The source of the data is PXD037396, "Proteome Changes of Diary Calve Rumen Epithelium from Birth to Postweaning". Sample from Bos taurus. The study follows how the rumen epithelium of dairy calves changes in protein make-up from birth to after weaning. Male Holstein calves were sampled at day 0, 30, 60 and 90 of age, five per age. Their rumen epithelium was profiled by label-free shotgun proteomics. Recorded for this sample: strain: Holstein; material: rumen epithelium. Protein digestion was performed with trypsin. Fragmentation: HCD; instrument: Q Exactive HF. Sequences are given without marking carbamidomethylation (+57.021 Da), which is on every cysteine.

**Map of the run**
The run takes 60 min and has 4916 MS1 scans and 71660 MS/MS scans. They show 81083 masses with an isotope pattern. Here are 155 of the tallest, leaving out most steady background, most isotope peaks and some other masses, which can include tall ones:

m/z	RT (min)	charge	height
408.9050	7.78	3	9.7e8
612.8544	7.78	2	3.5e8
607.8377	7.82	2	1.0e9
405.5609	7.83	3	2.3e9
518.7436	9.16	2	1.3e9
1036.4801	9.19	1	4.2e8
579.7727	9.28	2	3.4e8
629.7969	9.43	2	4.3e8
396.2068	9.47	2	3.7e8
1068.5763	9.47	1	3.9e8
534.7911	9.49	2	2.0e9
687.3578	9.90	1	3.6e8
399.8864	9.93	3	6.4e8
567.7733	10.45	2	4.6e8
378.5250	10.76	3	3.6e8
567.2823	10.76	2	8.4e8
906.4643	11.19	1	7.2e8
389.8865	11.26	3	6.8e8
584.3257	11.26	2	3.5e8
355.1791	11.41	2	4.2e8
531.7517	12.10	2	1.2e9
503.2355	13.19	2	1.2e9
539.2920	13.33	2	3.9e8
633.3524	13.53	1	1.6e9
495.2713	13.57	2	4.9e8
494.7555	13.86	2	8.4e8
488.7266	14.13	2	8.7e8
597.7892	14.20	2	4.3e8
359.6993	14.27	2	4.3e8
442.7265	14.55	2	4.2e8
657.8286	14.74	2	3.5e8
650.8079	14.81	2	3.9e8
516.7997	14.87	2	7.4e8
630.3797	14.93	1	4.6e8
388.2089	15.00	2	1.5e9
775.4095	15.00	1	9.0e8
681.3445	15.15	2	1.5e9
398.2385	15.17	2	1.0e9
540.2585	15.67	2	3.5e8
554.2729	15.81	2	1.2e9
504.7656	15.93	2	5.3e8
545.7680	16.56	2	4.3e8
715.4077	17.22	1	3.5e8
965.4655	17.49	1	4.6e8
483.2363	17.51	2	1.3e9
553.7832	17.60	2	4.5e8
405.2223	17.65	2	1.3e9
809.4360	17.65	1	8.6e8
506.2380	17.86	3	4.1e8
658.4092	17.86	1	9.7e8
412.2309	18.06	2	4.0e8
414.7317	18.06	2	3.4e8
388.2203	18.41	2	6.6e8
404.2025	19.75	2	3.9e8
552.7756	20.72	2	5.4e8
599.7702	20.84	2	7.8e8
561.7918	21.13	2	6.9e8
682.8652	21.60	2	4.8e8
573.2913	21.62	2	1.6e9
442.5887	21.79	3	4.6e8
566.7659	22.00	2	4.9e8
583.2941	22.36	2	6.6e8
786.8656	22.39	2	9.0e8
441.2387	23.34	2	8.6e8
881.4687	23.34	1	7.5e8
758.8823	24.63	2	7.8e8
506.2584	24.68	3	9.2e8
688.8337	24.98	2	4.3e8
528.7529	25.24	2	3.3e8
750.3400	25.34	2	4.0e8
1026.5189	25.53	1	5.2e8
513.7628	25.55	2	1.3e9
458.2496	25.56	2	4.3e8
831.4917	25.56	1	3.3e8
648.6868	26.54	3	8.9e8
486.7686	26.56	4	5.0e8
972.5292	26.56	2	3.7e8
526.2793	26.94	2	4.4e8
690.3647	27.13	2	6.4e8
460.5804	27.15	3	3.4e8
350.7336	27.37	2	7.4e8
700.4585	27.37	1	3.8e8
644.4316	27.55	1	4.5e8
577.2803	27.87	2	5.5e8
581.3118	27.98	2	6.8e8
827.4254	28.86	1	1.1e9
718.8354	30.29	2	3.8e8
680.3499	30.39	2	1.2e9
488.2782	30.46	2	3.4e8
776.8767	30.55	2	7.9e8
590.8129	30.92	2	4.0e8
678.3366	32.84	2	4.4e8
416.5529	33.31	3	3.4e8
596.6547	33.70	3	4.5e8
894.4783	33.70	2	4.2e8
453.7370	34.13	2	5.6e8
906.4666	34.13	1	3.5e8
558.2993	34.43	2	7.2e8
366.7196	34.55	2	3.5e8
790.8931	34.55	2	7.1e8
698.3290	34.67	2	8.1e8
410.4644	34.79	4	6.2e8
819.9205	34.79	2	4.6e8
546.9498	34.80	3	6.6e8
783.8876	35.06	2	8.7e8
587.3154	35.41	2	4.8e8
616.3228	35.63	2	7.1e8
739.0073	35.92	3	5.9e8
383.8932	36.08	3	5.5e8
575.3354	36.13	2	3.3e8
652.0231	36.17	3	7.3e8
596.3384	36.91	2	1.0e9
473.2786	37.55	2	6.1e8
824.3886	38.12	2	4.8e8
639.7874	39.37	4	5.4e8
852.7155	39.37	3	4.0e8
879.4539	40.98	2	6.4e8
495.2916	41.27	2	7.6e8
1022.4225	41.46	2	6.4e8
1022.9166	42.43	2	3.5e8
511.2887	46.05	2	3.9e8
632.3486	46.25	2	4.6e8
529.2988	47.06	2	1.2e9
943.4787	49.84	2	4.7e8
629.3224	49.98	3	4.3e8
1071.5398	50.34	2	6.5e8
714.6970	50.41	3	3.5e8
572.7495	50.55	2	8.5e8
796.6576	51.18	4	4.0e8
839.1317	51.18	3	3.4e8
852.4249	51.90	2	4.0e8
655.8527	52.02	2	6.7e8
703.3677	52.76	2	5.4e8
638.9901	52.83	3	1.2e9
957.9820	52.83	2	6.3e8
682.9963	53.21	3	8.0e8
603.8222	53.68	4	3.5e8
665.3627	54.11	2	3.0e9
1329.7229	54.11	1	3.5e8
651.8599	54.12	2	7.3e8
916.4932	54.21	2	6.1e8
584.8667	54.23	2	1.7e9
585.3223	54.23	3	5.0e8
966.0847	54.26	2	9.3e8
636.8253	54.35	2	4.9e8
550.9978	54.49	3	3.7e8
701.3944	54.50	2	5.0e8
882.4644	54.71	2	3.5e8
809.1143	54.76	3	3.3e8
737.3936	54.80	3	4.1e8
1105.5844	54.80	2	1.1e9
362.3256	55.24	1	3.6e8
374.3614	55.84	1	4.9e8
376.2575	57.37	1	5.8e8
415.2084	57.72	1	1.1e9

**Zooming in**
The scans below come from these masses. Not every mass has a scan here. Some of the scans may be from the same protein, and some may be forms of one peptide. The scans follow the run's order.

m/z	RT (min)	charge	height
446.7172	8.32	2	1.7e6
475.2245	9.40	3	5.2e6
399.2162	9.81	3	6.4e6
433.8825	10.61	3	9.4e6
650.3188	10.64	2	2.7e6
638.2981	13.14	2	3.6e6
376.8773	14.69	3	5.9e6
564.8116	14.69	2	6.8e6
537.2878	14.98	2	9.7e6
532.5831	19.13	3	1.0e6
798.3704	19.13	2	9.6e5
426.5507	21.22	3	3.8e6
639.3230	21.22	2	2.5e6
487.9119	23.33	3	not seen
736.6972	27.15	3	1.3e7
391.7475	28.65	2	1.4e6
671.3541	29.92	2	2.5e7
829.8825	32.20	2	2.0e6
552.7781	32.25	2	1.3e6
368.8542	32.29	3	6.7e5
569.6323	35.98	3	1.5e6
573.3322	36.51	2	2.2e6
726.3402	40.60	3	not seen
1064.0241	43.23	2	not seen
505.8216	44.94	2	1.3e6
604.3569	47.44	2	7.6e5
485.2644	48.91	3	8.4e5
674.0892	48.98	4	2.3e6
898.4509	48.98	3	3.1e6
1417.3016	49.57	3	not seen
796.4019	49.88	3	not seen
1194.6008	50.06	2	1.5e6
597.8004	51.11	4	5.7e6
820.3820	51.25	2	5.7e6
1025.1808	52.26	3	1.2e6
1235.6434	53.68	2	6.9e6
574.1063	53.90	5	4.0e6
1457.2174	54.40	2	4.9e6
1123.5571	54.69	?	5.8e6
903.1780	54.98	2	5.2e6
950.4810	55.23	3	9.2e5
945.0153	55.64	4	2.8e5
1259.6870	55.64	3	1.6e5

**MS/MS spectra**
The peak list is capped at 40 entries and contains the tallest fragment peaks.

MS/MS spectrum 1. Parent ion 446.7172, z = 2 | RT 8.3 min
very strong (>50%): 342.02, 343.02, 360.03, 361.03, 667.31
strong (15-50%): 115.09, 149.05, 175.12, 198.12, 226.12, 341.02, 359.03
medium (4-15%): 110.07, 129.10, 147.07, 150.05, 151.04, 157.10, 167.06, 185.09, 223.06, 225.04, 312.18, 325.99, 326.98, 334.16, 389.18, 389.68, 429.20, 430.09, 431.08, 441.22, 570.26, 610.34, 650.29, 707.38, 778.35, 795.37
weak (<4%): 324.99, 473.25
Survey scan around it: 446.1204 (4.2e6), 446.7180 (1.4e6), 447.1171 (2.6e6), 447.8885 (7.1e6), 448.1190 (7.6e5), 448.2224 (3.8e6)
Best candidate: PQPEEHR
Conf.: very high
Peak annotations: 667.31 (y5); 226.12 (b2); 198.12 (a2); 175.12 (y1); 312.18 (y2); 110.07 (imm H); 389.68 (y6-NH3++); 650.29 (y5-NH3); 778.35 (y6-NH3); 441.22 (y3); 334.16 (y5++); 389.18 (y6-H2O++); 795.37 (y6); 570.26 (y4)

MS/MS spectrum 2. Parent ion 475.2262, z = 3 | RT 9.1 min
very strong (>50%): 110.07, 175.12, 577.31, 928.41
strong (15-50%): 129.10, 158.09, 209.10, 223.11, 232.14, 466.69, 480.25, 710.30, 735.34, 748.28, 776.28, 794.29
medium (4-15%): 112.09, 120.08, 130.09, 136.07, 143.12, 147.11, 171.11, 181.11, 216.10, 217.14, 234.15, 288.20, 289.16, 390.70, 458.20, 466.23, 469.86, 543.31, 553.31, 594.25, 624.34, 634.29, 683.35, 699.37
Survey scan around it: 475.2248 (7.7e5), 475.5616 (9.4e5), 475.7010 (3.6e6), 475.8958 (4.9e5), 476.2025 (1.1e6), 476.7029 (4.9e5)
Best candidate: HAICNNHPGTFR
Conf.: high
Peak annotations: 110.07 (imm H); 175.12 (y1); 577.31 (y5); 209.10 (b2); 710.30 (b6); 158.09 (y1-NH3); 480.25 (y4); 112.09 (imm R-NH3); 120.08 (imm F); 289.16 (y5++); 181.11 (a2)

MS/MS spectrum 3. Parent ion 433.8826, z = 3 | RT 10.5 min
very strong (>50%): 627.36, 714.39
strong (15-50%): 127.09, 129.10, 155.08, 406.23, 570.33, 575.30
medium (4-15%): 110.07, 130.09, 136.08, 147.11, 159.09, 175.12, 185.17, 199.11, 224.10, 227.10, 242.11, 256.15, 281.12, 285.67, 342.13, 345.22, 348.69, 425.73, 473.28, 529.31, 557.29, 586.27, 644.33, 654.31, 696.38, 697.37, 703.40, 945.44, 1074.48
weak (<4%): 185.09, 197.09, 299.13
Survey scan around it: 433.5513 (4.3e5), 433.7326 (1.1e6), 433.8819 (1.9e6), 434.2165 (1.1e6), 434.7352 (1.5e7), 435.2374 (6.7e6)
Best candidate: KPEDWDERPK
Conf.: high
Peak annotations: 129.10 (y1-H2O); 147.11 (y1); 529.31 (y4); 586.27 (y9++); 644.33 (y5); 945.44 (y7); 1074.48 (y8); 159.09 (imm W); 256.15 (y4-H2O++); 130.09 (y1-NH3); 227.10 (b4-NH3++)
Further peaks fit a co-eluting peptide: GPSGPQGIR (2+), giving 155.08 (b2); 175.12 (y1); 242.11 (b3); 299.13 (b4); 345.22 (y3); 473.28 (y4); 570.33 (y5); 627.36 (y6); 714.39 (y7)

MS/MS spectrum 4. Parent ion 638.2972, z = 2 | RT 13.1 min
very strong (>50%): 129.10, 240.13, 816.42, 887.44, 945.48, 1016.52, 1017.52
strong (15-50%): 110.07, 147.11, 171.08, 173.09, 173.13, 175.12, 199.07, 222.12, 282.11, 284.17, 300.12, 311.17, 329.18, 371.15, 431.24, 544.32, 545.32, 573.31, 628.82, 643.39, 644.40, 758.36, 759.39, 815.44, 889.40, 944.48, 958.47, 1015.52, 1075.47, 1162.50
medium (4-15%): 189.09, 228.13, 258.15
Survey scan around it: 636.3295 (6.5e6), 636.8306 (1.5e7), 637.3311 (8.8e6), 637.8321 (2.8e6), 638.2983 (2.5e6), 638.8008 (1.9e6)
Best candidate: ISDAMNMGHTAK
Conf.: high
Other contenders: ESTAAGNDVFHK - very low
The fragments do not clearly separate these candidates.
Peak annotations under the best match: 129.10 (y1-H2O); 110.07 (imm H); 147.11 (y1); 758.36 (y7); 1075.47 (y10); 1162.50 (y11); 173.13 (a2); 889.40 (y8)
Further peaks fit a co-eluting peptide: EKAEGDVAALNR (2+), giving 175.12 (y1); 258.15 (b2); 329.18 (b3); 544.32 (y5); 643.39 (y6); 815.44 (y8); 944.48 (y9); 1015.52 (y10)

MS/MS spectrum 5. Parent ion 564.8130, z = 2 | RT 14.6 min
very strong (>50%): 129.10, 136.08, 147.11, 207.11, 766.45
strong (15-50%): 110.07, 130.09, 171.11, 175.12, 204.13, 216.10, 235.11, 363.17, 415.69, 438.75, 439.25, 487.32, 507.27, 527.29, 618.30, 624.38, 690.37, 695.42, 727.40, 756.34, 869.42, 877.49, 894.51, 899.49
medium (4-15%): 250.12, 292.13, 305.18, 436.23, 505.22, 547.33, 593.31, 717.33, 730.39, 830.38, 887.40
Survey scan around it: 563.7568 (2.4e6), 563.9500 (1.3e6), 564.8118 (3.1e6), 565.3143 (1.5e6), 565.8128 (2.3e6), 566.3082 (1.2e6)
Best candidate: AYQAAHNLIK
Conf.: very high
Peak annotations: 207.11 (a2); 136.08 (imm Y); 766.45 (y7); 147.11 (y1); 129.10 (y1-H2O); 894.51 (y8); 877.49 (y8-NH3); 695.42 (y6); 439.25 (y8-NH3++); 110.07 (imm H); 235.11 (b2); 624.38 (y5); 869.42 (b8); 130.09 (y1-NH3); 756.34 (b7); 363.17 (b3); 487.32 (y4); 292.13 (internal YQ); 436.23 (internal AHNL)

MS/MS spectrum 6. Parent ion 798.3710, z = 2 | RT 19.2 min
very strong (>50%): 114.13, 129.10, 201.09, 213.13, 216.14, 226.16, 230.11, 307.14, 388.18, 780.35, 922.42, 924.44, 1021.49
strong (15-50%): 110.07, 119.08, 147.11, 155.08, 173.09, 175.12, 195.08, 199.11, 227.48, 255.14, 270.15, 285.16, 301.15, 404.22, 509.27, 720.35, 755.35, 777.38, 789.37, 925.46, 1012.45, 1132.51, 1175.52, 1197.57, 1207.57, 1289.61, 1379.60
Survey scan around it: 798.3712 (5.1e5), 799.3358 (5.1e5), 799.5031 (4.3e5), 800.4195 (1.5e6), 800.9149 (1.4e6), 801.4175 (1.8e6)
Best candidate: SKGDGPEGFHYICK via the M+1 peak
Conf.: very high
Peak annotations: 129.10 (y1-H2O); 307.14 (y2); 924.44 (y7); 388.18 (b4); 216.14 (b2); 1207.57 (y10); 1379.60 (y12); 789.37 (precursor-NH3++); 720.35 (y5); 147.11 (y1); 110.07 (imm H); 255.14 (b3-H2O); 1132.51 (y9-H2O); 301.15 (internal KGD); 1012.45 (b10); 199.11 (b2-NH3); 1175.52 (b11)

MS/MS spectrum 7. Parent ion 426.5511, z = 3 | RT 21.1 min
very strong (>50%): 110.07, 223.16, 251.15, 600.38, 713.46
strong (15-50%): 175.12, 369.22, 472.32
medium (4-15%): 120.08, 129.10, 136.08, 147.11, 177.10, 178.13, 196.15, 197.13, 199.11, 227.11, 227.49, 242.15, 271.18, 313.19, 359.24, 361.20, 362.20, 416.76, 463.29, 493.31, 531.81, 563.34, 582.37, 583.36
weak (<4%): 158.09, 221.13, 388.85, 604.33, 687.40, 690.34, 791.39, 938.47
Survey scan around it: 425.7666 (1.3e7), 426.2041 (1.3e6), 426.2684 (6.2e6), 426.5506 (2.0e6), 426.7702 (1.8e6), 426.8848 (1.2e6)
Best candidate: LPEFTEEEKR
Conf.: high
Peak annotations: 175.12 (y1); 120.08 (imm F); 791.39 (y6); 938.47 (y7); 158.09 (y1-NH3); 690.34 (y5); 388.85 (y9+++)

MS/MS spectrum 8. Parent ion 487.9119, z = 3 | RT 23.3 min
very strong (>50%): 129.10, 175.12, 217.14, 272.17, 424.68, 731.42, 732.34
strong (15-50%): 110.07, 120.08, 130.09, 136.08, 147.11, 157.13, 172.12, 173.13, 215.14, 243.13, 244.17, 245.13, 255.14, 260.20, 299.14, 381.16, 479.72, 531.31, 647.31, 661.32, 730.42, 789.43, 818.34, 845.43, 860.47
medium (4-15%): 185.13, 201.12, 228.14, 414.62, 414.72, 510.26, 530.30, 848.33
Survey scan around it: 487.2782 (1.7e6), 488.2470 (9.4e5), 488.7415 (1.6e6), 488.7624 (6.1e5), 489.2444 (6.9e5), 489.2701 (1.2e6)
Best candidate: GAHTHLSTFSFTR
Conf.: high
Peak annotations: 175.12 (y1); 120.08 (imm F); 845.43 (y7); 110.07 (imm H); 510.26 (y4)

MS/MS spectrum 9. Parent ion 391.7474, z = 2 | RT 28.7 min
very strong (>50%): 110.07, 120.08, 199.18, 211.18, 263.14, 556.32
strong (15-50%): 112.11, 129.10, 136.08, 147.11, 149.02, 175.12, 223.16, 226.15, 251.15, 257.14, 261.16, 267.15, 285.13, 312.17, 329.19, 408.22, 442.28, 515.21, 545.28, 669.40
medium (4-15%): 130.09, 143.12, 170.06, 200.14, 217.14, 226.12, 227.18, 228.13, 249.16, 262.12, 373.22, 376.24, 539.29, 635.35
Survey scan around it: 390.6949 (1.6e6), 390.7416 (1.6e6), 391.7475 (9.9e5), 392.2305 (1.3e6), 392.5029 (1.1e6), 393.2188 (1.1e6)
Best candidate: LLNLPGR
Conf.: very high
Peak annotations: 556.32 (y5); 199.18 (a2); 175.12 (y1); 329.19 (y3); 669.40 (y6); 312.17 (y3-NH3); 442.28 (y4); 539.29 (y5-NH3); 227.18 (b2)

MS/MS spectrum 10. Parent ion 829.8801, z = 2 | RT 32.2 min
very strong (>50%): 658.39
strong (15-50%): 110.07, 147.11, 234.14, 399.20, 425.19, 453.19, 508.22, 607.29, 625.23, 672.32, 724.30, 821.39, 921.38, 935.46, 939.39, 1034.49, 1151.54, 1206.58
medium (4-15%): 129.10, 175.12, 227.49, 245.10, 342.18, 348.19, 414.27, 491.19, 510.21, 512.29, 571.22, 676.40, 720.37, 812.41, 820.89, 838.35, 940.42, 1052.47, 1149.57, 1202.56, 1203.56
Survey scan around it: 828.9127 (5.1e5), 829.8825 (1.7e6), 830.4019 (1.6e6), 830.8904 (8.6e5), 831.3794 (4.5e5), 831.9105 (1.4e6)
Best candidate: FN[-17.0265]AHGDVNTIVCNSK
Conf.: moderate
Peak annotations: 110.07 (imm H); 508.22 (y4); 1206.58 (y11); 453.19 (b4); 672.32 (y12++); 607.29 (y5); 625.23 (b6); 425.19 (a4); 939.39 (b9); 921.38 (b9-H2O); 724.30 (b7); 1151.54 (b11); 935.46 (y8); 147.11 (y1); 234.14 (y2); 838.35 (b8); 1052.47 (b10); 510.21 (b5); 129.10 (y1-H2O); 348.19 (y3); 245.10 (b2); 491.19 (y4-NH3); 720.37 (y6); 1149.57 (y10)

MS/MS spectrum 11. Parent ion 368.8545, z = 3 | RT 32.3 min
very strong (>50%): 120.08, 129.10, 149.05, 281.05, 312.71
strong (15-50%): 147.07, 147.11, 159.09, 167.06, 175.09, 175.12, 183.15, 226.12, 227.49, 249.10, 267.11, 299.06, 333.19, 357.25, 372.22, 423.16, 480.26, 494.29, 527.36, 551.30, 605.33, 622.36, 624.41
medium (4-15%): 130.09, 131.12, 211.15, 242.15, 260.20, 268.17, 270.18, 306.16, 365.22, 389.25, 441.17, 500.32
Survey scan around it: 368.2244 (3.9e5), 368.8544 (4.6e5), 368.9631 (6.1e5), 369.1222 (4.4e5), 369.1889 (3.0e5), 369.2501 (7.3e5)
Best candidate: EHSSLAFWK
Conf.: very high
Peak annotations: 120.08 (imm F); 129.10 (y1-H2O); 147.11 (y1); 159.09 (imm W); 333.19 (y2); 423.16 (b4-H2O); 480.26 (y3); 267.11 (b2); 249.10 (b2-H2O); 551.30 (y4); 441.17 (b4); 130.09 (y1-NH3)

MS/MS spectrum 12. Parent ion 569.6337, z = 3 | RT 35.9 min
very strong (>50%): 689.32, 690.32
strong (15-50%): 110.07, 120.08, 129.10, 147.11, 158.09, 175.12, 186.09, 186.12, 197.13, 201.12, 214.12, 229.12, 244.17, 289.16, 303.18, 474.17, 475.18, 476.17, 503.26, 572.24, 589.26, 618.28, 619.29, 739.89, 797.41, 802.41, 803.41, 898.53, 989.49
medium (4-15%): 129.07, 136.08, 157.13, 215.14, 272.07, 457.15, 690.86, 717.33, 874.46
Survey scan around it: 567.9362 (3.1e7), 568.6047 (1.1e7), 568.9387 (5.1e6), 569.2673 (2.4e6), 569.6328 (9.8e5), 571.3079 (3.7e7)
Best candidate: LDVFDDKEKDLLEK
Conf.: low
Peak annotations: 129.10 (y1-H2O); 120.08 (imm F); 147.11 (y1); 229.12 (b2); 797.41 (y13++); 201.12 (a2); 739.89 (y12++)

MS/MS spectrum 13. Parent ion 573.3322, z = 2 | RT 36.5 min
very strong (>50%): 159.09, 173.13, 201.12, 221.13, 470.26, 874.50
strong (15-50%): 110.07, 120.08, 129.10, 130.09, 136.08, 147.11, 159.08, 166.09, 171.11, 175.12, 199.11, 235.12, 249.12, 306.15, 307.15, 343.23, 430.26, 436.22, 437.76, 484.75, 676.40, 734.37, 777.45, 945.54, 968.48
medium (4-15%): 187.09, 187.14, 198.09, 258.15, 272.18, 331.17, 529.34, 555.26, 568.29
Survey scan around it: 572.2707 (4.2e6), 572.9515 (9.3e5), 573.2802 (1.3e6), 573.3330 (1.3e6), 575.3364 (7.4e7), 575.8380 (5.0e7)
Best candidate: SLAPTFVSPVK
Conf.: very high
Peak annotations: 173.13 (a2); 201.12 (b2); 221.13 (internal TF-CO); 874.50 (y8); 470.26 (b5); 777.45 (y7); 437.76 (y8++); 147.11 (y1); 249.12 (internal TF); 945.54 (y9); 676.40 (y6); 430.26 (y4); 129.10 (y1-H2O); 171.11 (internal PT-CO); 343.23 (y3); 120.08 (imm F); 199.11 (internal PT); 130.09 (y1-NH3); 529.34 (y5)

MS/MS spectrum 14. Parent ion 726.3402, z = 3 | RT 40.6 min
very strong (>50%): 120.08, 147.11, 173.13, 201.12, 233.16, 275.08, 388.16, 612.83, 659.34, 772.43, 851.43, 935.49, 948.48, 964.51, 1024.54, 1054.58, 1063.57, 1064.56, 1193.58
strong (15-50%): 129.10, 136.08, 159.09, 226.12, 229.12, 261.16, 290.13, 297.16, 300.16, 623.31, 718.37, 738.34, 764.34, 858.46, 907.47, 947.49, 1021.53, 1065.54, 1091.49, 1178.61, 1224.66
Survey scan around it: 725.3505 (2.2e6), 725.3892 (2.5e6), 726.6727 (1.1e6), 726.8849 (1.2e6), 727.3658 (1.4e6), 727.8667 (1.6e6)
Best candidate: LNEASFQAPQGGNVCGVDWK
Conf.: low
Peak annotations: 120.08 (imm F); 147.11 (y1); 129.10 (y1-H2O); 1091.49 (y10); 764.34 (y6); 159.09 (imm W)

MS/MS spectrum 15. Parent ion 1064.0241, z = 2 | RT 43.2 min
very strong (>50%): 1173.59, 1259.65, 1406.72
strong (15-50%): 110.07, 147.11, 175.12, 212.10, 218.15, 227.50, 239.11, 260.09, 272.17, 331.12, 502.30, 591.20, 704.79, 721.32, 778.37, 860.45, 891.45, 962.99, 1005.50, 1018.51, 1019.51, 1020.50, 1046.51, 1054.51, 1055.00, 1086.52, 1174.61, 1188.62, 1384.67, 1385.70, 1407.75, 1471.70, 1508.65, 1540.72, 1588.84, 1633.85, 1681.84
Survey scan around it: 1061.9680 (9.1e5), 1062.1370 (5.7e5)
Best candidate: SDGAYNIFANDKESIGNLAK
Conf.: very high
Peak annotations: 1406.72 (y13); 1259.65 (y12); 331.12 (b4); 502.30 (y5); 1055.00 (precursor-H2O++); 1633.85 (y15); 1188.62 (y11); 147.11 (y1); 962.99 (y18++); 591.20 (b6-NH3); 260.09 (b3); 721.32 (b7); 218.15 (y2); 1020.50 (y19++)

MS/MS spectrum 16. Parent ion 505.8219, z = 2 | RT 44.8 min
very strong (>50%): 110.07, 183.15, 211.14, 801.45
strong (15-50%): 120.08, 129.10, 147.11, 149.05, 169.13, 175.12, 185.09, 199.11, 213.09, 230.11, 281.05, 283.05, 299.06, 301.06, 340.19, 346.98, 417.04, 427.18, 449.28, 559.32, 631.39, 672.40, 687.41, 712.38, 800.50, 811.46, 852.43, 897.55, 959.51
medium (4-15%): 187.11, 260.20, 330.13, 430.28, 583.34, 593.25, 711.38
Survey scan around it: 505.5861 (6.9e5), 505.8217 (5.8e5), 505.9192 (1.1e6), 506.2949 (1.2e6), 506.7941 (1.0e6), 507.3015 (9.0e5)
Best candidate: IPLSQLLAR
Conf.: very high
Peak annotations: 183.15 (a2); 211.14 (b2); 175.12 (y1); 687.41 (y6); 800.50 (y7); 449.28 (y8++); 897.55 (y8)

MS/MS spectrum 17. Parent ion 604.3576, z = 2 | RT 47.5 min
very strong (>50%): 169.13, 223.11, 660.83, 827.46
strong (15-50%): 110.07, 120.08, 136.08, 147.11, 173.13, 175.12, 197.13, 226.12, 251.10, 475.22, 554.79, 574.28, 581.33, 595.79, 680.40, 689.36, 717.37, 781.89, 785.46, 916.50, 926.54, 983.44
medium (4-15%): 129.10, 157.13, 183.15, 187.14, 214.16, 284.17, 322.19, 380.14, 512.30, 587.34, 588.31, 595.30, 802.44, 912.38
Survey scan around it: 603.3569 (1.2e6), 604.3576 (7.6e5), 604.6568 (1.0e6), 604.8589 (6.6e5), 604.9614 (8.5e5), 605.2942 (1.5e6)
Best candidate: LAPVFVYGTLK
Conf.: very high
Peak annotations: 827.46 (y7); 136.08 (imm Y); 120.08 (imm F); 581.33 (y5); 926.54 (y8); 680.40 (y6); 147.11 (y1); 157.13 (a2); 129.10 (y1-H2O); 512.30 (y9++)

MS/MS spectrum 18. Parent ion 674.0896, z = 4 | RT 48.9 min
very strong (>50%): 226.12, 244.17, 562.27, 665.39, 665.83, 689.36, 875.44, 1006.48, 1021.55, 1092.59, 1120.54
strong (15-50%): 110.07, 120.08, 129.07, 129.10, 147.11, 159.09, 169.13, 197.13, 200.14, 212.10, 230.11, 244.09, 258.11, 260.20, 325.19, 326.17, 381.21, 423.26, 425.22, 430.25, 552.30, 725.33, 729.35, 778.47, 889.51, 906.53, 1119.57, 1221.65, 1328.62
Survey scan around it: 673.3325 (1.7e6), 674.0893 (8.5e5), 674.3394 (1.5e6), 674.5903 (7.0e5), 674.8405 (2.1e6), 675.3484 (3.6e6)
Best candidate: VPQIAFGSSVHIEPYTELYHYSR
Conf.: high
Peak annotations: 562.27 (y4); 110.07 (imm H); 725.33 (y5); 325.19 (b3); 120.08 (imm F); 197.13 (b2); 169.13 (a2); 1328.62 (y10); 425.22 (y3); 729.35 (y11++)

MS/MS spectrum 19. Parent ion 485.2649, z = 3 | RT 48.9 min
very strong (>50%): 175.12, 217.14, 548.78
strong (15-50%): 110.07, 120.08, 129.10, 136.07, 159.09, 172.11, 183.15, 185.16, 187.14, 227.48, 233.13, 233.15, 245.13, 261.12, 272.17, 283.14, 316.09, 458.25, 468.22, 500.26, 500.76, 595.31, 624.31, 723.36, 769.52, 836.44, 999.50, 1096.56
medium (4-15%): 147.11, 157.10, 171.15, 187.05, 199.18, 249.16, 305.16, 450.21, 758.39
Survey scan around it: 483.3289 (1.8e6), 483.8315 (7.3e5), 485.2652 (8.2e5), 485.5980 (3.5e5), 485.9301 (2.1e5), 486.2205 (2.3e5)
Best candidate: MLIPYIQHWPR
Conf.: very high
Peak annotations: 217.14 (a2); 175.12 (y1); 548.78 (y8++); 245.13 (b2); 836.44 (y6); 233.13 (internal PY-CO); 999.50 (y7); 595.31 (y4); 723.36 (y5); 261.12 (internal PY); 272.17 (y2); 136.07 (imm Y); 1096.56 (y8); 458.25 (y3); 110.07 (imm H); 159.09 (imm W); 500.26 (y7++)

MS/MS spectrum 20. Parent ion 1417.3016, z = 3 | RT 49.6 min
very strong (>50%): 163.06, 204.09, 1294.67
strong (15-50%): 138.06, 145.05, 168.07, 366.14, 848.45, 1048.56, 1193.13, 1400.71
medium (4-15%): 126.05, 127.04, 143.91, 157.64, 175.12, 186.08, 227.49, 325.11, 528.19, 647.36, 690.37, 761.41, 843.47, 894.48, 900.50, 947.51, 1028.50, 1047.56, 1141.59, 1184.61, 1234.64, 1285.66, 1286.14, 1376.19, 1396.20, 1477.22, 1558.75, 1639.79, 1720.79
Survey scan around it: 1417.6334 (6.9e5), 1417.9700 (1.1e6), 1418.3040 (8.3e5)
Best candidate: GCLLLSHLN[+1864.6342]ETVTVSASLESVR
Conf.: high
Peak annotations: 1294.67 (Y1++); 204.09 (HexNAc oxonium); 1193.13 (Y0++); 168.07 (HexNAc-2H2O oxonium); 138.06 (HexNAc fragment oxonium); 848.45 (y8); 366.14 (HexHexNAc oxonium); 1048.56 (y10); 186.08 (HexNAc-H2O oxonium); 1396.20 (Y2++); 894.48 (b8); 690.37 (y6); 947.51 (y9); 1477.22 (Y3++); 175.12 (y1); 761.41 (y7); 528.19 (Hex2HexNAc oxonium)

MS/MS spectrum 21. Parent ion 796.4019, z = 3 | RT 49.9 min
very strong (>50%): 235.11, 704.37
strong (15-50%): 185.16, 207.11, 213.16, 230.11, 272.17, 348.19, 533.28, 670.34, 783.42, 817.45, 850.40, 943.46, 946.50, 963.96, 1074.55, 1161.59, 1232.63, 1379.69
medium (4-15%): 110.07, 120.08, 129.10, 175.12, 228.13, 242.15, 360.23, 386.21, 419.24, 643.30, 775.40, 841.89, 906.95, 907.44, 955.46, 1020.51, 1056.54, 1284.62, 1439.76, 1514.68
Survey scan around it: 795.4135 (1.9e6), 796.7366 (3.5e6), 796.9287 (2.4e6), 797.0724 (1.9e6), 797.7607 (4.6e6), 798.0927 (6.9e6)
Best candidate: SFLLNLGKDDNNLCLHFNPR
Conf.: very high
Peak annotations: 235.11 (b2); 207.11 (a2); 943.46 (y7); 348.19 (b3); 670.34 (y5); 533.28 (y4); 850.40 (y14++); 783.42 (y6); 272.17 (y2); 963.96 (y16++); 120.08 (imm F); 386.21 (y3); 228.13 (internal LN); 110.07 (imm H); 906.95 (y15++); 175.12 (y1); 1514.68 (y12); 955.46 (y16-NH3++); 1056.54 (y8); 1020.51 (y17++); 841.89 (y14-NH3++); 1284.62 (y10)

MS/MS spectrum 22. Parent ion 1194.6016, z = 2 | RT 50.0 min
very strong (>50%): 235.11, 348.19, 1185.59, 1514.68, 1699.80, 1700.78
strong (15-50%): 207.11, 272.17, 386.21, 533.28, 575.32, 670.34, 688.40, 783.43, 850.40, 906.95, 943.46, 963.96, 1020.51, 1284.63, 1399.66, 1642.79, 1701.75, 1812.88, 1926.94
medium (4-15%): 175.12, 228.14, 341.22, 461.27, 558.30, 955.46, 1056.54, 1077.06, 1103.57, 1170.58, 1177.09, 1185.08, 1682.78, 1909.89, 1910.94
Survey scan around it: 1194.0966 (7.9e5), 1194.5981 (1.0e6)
Best candidate: SFLLNLGKDDNNLCLHFNPR via the M+1 peak
Conf.: very high
Peak annotations: 1699.80 (y14); 348.19 (b3); 235.11 (b2); 1514.68 (y12); 1185.59 (precursor-NH3++); 670.34 (y5); 272.17 (y2); 1284.63 (y10); 943.46 (y7); 533.28 (y4); 1399.66 (y11); 386.21 (y3); 1926.94 (y16); 1812.88 (y15); 783.43 (y6); 963.96 (y16++); 207.11 (a2); 688.40 (b6); 1020.51 (y17++); 575.32 (b5); 906.95 (y15++); 1642.79 (y13); 850.40 (y14++); 175.12 (y1); 1056.54 (y8); 955.46 (y16-NH3++); 1170.58 (y9); 1185.08 (precursor-H2O++); 1682.78 (y14-NH3); 1077.06 (y18++); 228.14 (internal LN); 1103.57 (b10); 558.30 (b5-NH3); 341.22 (internal LLN); 1909.89 (y16-NH3); 461.27 (b4)

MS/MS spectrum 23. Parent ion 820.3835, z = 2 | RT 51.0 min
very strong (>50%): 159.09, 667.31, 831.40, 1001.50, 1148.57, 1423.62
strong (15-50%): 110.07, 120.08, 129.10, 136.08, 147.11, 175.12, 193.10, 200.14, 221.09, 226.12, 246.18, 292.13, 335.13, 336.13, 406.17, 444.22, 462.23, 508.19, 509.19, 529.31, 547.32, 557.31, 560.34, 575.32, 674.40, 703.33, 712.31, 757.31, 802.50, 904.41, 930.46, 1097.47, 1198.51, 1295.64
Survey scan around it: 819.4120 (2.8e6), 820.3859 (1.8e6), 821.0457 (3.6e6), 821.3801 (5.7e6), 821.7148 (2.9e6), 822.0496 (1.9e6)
Best candidate: GTADFFAVQYYTTR
Conf.: high
Peak annotations: 1001.50 (y8); 1148.57 (y9); 831.40 (y6); 930.46 (y7); 703.33 (y5); 462.23 (internal AVQY); 1295.64 (y10); 120.08 (imm F); 175.12 (y1); 136.08 (imm Y)

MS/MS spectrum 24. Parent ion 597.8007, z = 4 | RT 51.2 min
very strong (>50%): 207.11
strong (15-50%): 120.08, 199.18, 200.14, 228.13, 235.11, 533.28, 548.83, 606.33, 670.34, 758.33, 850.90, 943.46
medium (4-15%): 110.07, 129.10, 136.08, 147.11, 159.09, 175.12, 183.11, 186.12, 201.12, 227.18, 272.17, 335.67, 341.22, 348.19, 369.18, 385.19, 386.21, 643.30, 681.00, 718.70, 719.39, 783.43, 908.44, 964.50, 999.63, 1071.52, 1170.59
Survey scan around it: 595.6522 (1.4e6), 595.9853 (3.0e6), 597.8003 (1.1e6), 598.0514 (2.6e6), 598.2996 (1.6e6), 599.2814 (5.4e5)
Relative to scan 21, this peptide measures about 0.99 Da heavier. Shared peaks include scan 21's b3, y1, y2, y3, y4, y5, y6 and y7. Shifted by that mass, divided by the ion's charge: scan 21's y14++ to 850.90.
Best candidate: SFLLNLGKDDN[+0.9840]NLCLHFNPR
Conf.: moderate
Other contenders: SFLLNLGKDDNN[+0.9840]LCLHFNPR - very low
Too few site-determining ions to place the modification firmly.
Peak annotations under the best match: 207.11 (a2); 235.11 (b2); 670.34 (y5); 120.08 (imm F); 533.28 (y4); 228.13 (internal LN); 200.14 (internal LN-CO); 758.33 (y12++); 943.46 (y7); 850.90 (y14++); 110.07 (imm H); 783.43 (y6); 643.30 (y10++); 272.17 (y2); 386.21 (y3); 175.12 (y1); 186.12 (internal GK); 681.00 (y17+++); 335.67 (y5++); 1170.59 (y9); 348.19 (b3); 718.70 (y18+++)

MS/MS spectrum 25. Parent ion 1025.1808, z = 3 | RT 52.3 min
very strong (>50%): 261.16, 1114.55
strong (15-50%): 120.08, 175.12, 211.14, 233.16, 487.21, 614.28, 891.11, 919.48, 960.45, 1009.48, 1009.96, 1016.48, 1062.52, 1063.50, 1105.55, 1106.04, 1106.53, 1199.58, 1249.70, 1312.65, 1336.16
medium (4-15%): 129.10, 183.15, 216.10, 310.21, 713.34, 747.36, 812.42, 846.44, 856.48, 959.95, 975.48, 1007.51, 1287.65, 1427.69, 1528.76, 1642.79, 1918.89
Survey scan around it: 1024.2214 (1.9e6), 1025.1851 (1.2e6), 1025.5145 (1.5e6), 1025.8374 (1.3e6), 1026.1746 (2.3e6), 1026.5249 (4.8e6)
Best candidate: IFVGDSQVPIVFENTDLHSYVVMNHGR
Conf.: very high
Peak annotations: 1114.55 (y19++); 261.16 (b2); 233.16 (a2); 1062.52 (y9); 120.08 (imm F); 1106.04 (y19-NH3++); 1199.58 (y10); 1009.48 (y17++); 175.12 (y1); 960.45 (y16++ iso1); 1312.65 (y11); 211.14 (internal PI); 614.28 (y5); 1105.55 (y19-H2O++); 959.95 (y16++); 975.48 (y8); 713.34 (y6); 183.15 (internal PI-CO); 310.21 (internal VPI); 812.42 (y7); 1287.65 (b23-NH3++); 747.36 (b7); 1918.89 (y16); 216.10 (internal SQ); 1642.79 (y14); 1427.69 (y12); 1528.76 (y13); 846.44 (b8)

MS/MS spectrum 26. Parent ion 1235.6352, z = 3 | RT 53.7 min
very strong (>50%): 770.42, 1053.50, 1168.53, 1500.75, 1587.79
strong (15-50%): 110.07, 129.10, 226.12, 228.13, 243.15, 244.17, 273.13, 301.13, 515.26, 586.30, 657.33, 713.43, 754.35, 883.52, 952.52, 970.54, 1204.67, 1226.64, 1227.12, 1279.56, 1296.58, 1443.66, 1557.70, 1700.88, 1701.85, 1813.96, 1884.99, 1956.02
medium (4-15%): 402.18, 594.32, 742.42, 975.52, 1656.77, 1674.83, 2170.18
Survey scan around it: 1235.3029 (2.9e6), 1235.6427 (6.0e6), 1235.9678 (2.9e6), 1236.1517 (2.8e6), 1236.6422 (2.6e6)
Best candidate: LNKPFIFDTKPLIVQYEVNFQN[+0.9840]GIECGGAYVK via the M+2 peak
Conf.: high
Peak annotations: 1168.53 (y11); 1053.50 (y10); 129.10 (y1-H2O); 1557.70 (y14); 228.13 (b2); 1296.58 (y12); 1279.56 (y12-NH3); 754.35 (y7); 1443.66 (y13); 1204.67 (b10); 713.43 (b6); 594.32 (y6); 975.52 (b8); 1656.77 (y15)

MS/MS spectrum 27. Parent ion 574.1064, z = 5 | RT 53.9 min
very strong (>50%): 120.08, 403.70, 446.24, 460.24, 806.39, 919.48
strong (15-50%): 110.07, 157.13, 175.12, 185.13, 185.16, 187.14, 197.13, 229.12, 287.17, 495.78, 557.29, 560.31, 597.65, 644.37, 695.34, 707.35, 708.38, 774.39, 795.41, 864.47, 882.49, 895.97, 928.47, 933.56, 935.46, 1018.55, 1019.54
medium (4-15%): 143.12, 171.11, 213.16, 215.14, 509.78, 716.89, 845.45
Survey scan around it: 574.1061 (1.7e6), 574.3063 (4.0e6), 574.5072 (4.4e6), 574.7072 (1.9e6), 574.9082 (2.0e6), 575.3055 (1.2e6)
Best candidate: LALDFFQQITTGVHYIHSEQLIHR
Conf.: high
Peak annotations: 120.08 (imm F); 110.07 (imm H); 175.12 (y1); 1019.54 (y8); 157.13 (a2); 864.47 (y7-H2O); 895.97 (y15++); 560.31 (b5); 597.65 (y15+++); 185.13 (b2); 882.49 (y7); 845.45 (y14++); 716.89 (y11++)

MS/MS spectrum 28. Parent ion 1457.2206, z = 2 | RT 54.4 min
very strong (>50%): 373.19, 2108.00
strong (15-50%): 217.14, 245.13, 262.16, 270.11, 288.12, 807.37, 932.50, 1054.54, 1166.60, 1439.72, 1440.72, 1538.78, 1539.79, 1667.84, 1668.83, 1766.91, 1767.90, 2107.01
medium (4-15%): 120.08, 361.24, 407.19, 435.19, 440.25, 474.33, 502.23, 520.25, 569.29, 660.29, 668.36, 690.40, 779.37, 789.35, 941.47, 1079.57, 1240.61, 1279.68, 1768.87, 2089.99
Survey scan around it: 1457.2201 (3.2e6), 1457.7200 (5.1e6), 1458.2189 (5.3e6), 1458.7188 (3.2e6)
Best candidate: ESAFPFQPGSVVEVCISFNQTDLTIK
Conf.: very high
Peak annotations: 373.19 (internal PFQ); 1440.72 (y12 iso1); 1439.72 (y12); 1166.60 (y10); 1668.83 (y14 iso1); 288.12 (b3); 1539.79 (y13 iso1); 1667.84 (y14); 1766.91 (y15); 807.37 (b7); 1538.78 (y13); 270.11 (b3-H2O); 932.50 (y8); 120.08 (imm F); 502.23 (internal EVCI); 569.29 (internal PGSVVE); 407.19 (a4); 1079.57 (y9); 520.25 (internal FPFQ); 435.19 (b4); 690.40 (y6); 1279.68 (y11); 474.33 (y4); 789.35 (b7-H2O); 779.37 (a7); 361.24 (y3); 440.25 (internal PGSVV)

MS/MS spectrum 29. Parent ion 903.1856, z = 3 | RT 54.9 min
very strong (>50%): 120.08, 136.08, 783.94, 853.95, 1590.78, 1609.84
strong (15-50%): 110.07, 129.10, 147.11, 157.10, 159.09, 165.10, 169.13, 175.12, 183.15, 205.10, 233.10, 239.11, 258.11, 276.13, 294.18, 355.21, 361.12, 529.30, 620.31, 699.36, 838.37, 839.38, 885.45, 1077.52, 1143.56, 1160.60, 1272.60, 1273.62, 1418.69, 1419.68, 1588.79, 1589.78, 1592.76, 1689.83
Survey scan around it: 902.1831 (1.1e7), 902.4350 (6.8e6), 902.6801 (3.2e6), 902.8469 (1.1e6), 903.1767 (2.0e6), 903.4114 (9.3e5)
Best candidate: not identified

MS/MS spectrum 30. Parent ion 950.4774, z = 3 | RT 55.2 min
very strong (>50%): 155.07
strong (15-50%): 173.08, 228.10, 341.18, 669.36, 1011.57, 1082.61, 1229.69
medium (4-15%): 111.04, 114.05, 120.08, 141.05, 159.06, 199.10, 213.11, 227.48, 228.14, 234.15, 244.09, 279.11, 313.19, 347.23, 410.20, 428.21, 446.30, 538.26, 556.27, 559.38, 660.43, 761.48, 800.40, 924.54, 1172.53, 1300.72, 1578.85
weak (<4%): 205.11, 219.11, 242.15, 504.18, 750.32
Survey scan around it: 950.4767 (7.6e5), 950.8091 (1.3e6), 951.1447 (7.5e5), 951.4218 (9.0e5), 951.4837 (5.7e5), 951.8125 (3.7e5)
Best candidate: [+42.0106]-ANLSQLMENEVFMAFASYTTIVLSK
Conf.: very high
Peak annotations: 228.10 (b2); 341.18 (b3); 669.36 (b6); 1011.57 (y9); 1082.61 (y10); 1229.69 (y11); 313.19 (a3); 120.08 (imm F); 428.21 (b4); 446.30 (y4); 234.15 (y2); 410.20 (b4-H2O); 924.54 (y8); 347.23 (y3); 1300.72 (y12); 114.05 (b1); 556.27 (b5); 538.26 (b5-H2O); 761.48 (y7); 660.43 (y6); 559.38 (y5); 1578.85 (y14); 1172.53 (b10); 279.11 (internal FM); 800.40 (b7); 244.09 (internal EN); 242.15 (internal QL); 219.11 (internal AF); 504.18 (internal MENE)

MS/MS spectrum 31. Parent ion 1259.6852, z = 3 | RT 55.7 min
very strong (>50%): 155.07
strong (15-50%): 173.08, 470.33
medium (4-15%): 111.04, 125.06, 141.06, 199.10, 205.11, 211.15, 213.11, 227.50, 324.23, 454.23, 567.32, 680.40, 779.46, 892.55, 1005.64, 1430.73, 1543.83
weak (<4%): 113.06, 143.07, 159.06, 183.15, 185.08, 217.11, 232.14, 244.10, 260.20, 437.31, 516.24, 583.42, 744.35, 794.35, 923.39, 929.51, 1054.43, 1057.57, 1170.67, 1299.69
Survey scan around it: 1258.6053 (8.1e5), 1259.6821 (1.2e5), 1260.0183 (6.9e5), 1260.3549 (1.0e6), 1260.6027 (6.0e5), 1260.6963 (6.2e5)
Best candidate: DQPIILVLLDITPMMGVLDGVLMELQDCALPLLK
Conf.: high
Peak annotations: 470.33 (y4); 779.46 (b7); 892.55 (b8); 680.40 (b6); 567.32 (b5); 1430.73 (y12); 454.23 (b4); 1543.83 (y13); 324.23 (internal PII); 1005.64 (b9); 260.20 (y2); 1170.67 (y10); 929.51 (y8); 1299.69 (y11); 244.10 (b2); 1057.57 (y9); 583.42 (y5); 437.31 (internal PIIL)

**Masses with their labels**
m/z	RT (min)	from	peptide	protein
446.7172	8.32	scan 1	PQPEEHR	A2M
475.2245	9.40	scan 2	HAICNNHPGTFR	NID1
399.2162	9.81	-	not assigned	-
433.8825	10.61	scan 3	KPEDWDERPK	CANX
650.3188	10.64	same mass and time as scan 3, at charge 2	KPEDWDERPK	CANX
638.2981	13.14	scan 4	ISDAMNMGHTAK	COQ9
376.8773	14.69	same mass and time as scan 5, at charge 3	AYQAAHNLIK	GBA3
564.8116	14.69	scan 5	AYQAAHNLIK	GBA3
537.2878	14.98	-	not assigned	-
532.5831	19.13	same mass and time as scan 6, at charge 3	SKGDGPEGFHYICK via the M+1 peak	EIF2AK2
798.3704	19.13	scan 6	SKGDGPEGFHYICK via the M+1 peak	EIF2AK2
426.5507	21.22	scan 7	LPEFTEEEKR	GBA3
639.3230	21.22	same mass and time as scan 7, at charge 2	LPEFTEEEKR	GBA3
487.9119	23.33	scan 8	GAHTHLSTFSFTR	ESYT2
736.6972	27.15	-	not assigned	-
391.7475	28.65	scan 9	LLNLPGR	GGACT
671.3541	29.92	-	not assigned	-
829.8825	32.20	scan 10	FN[-17.0265]AHGDVNTIVCNSK (uncertain)	LGALS1, if the peptide is right
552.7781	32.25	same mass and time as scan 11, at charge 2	EHSSLAFWK	APOH
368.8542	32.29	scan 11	EHSSLAFWK	APOH
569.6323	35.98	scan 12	LDVFDDKEKDLLEK (uncertain)	EIF2AK2, if the peptide is right
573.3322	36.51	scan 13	SLAPTFVSPVK	EIF2AK2
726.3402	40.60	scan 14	LNEASFQAPQGGNVCGVDWK (uncertain)	SYPL1, if the peptide is right
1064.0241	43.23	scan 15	SDGAYNIFANDKESIGNLAK	NID1
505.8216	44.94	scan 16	IPLSQLLAR	ESYT2
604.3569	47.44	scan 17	LAPVFVYGTLK	GGACT
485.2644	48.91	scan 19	MLIPYIQHWPR	COQ9
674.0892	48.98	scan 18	VPQIAFGSSVHIEPYTELYHYSR	NID1
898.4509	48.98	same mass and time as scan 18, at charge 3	VPQIAFGSSVHIEPYTELYHYSR	NID1
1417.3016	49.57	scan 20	GCLLLSHLN[+1864.6342]ETVTVSASLESVR	A2M
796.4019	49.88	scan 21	SFLLNLGKDDNNLCLHFNPR	LGALS1
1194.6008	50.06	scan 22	SFLLNLGKDDNNLCLHFNPR via the M+1 peak	LGALS1
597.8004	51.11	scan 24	SFLLNLGKDDN[+0.9840]NLCLHFNPR (site uncertain)	LGALS1
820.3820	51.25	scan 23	GTADFFAVQYYTTR	GBA3
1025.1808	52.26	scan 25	IFVGDSQVPIVFENTDLHSYVVMNHGR	NID1
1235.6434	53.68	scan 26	LNKPFIFDTKPLIVQYEVNFQN[+0.9840]GIECGGAYVK via the M+2 peak	CANX
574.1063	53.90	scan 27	LALDFFQQITTGVHYIHSEQLIHR	EIF2AK2
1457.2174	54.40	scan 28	ESAFPFQPGSVVEVCISFNQTDLTIK	LGALS1
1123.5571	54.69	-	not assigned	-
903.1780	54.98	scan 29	not assigned	-
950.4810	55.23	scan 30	[+42.0106]-ANLSQLMENEVFMAFASYTTIVLSK	MGST1
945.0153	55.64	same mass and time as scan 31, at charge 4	DQPIILVLLDITPMMGVLDGVLMELQDCALPLLK	MDH1
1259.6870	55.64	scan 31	DQPIILVLLDITPMMGVLDGVLMELQDCALPLLK	MDH1

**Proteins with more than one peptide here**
- Scans 1 and 20: 2 peptides of Alpha-2-macroglobulin (A2M, Q7SIH1). These scans cover residues 47-68 and 692-698 of its 1510 residues.
- Scans 2, 15, 18 and 25: 4 peptides of Nidogen-1 (NID1, A6QNS6). These scans cover residues 232-251, 439-465, 553-575 and 721-732 of its 1241 residues.
- Scans 3 and 26: 2 peptides of Calnexin (CANX, A7Z066). These scans cover residues 136-167 and 284-293 of its 593 residues.
- Scans 4 and 19: 2 peptides of Ubiquinone biosynthesis protein COQ9, mitochondrial (COQ9, Q2NL34). These scans cover residues 193-203 and 278-289 of its 319 residues.
- Scans 5, 7 and 23: 3 peptides of Cytosolic beta-glucosidase (GBA3, A0A3Q1M378). These scans cover residues 190-199, 286-295 and 299-312 of its 508 residues.
- Scans 6, 13 and 27: 3 peptides of Interferon-induced, double-stranded RNA-activated protein kinase (EIF2AK2, F6Q5B6). These scans cover residues 123-136, 237-247 and 377-400 of its 538 residues. Scan 12 may belong here too.
- Scans 8 and 16: 2 peptides of Extended synaptotagmin-2 (ESYT2, A0AAA9SS32). These scans cover residues 210-222 and 622-630 of its 929 residues.
- Scans 9 and 17: 2 peptides of Gamma-glutamylaminecyclotransferase (GGACT, Q0VFX9). These scans cover residues 26-36 and 78-84 of its 168 residues.
- Scans 21, 22, 24 and 28: 2 peptides of Galectin-1 (LGALS1, P11116). These scans cover residues 30-49 and 75-100 of its 135 residues. Scan 10 may belong here too.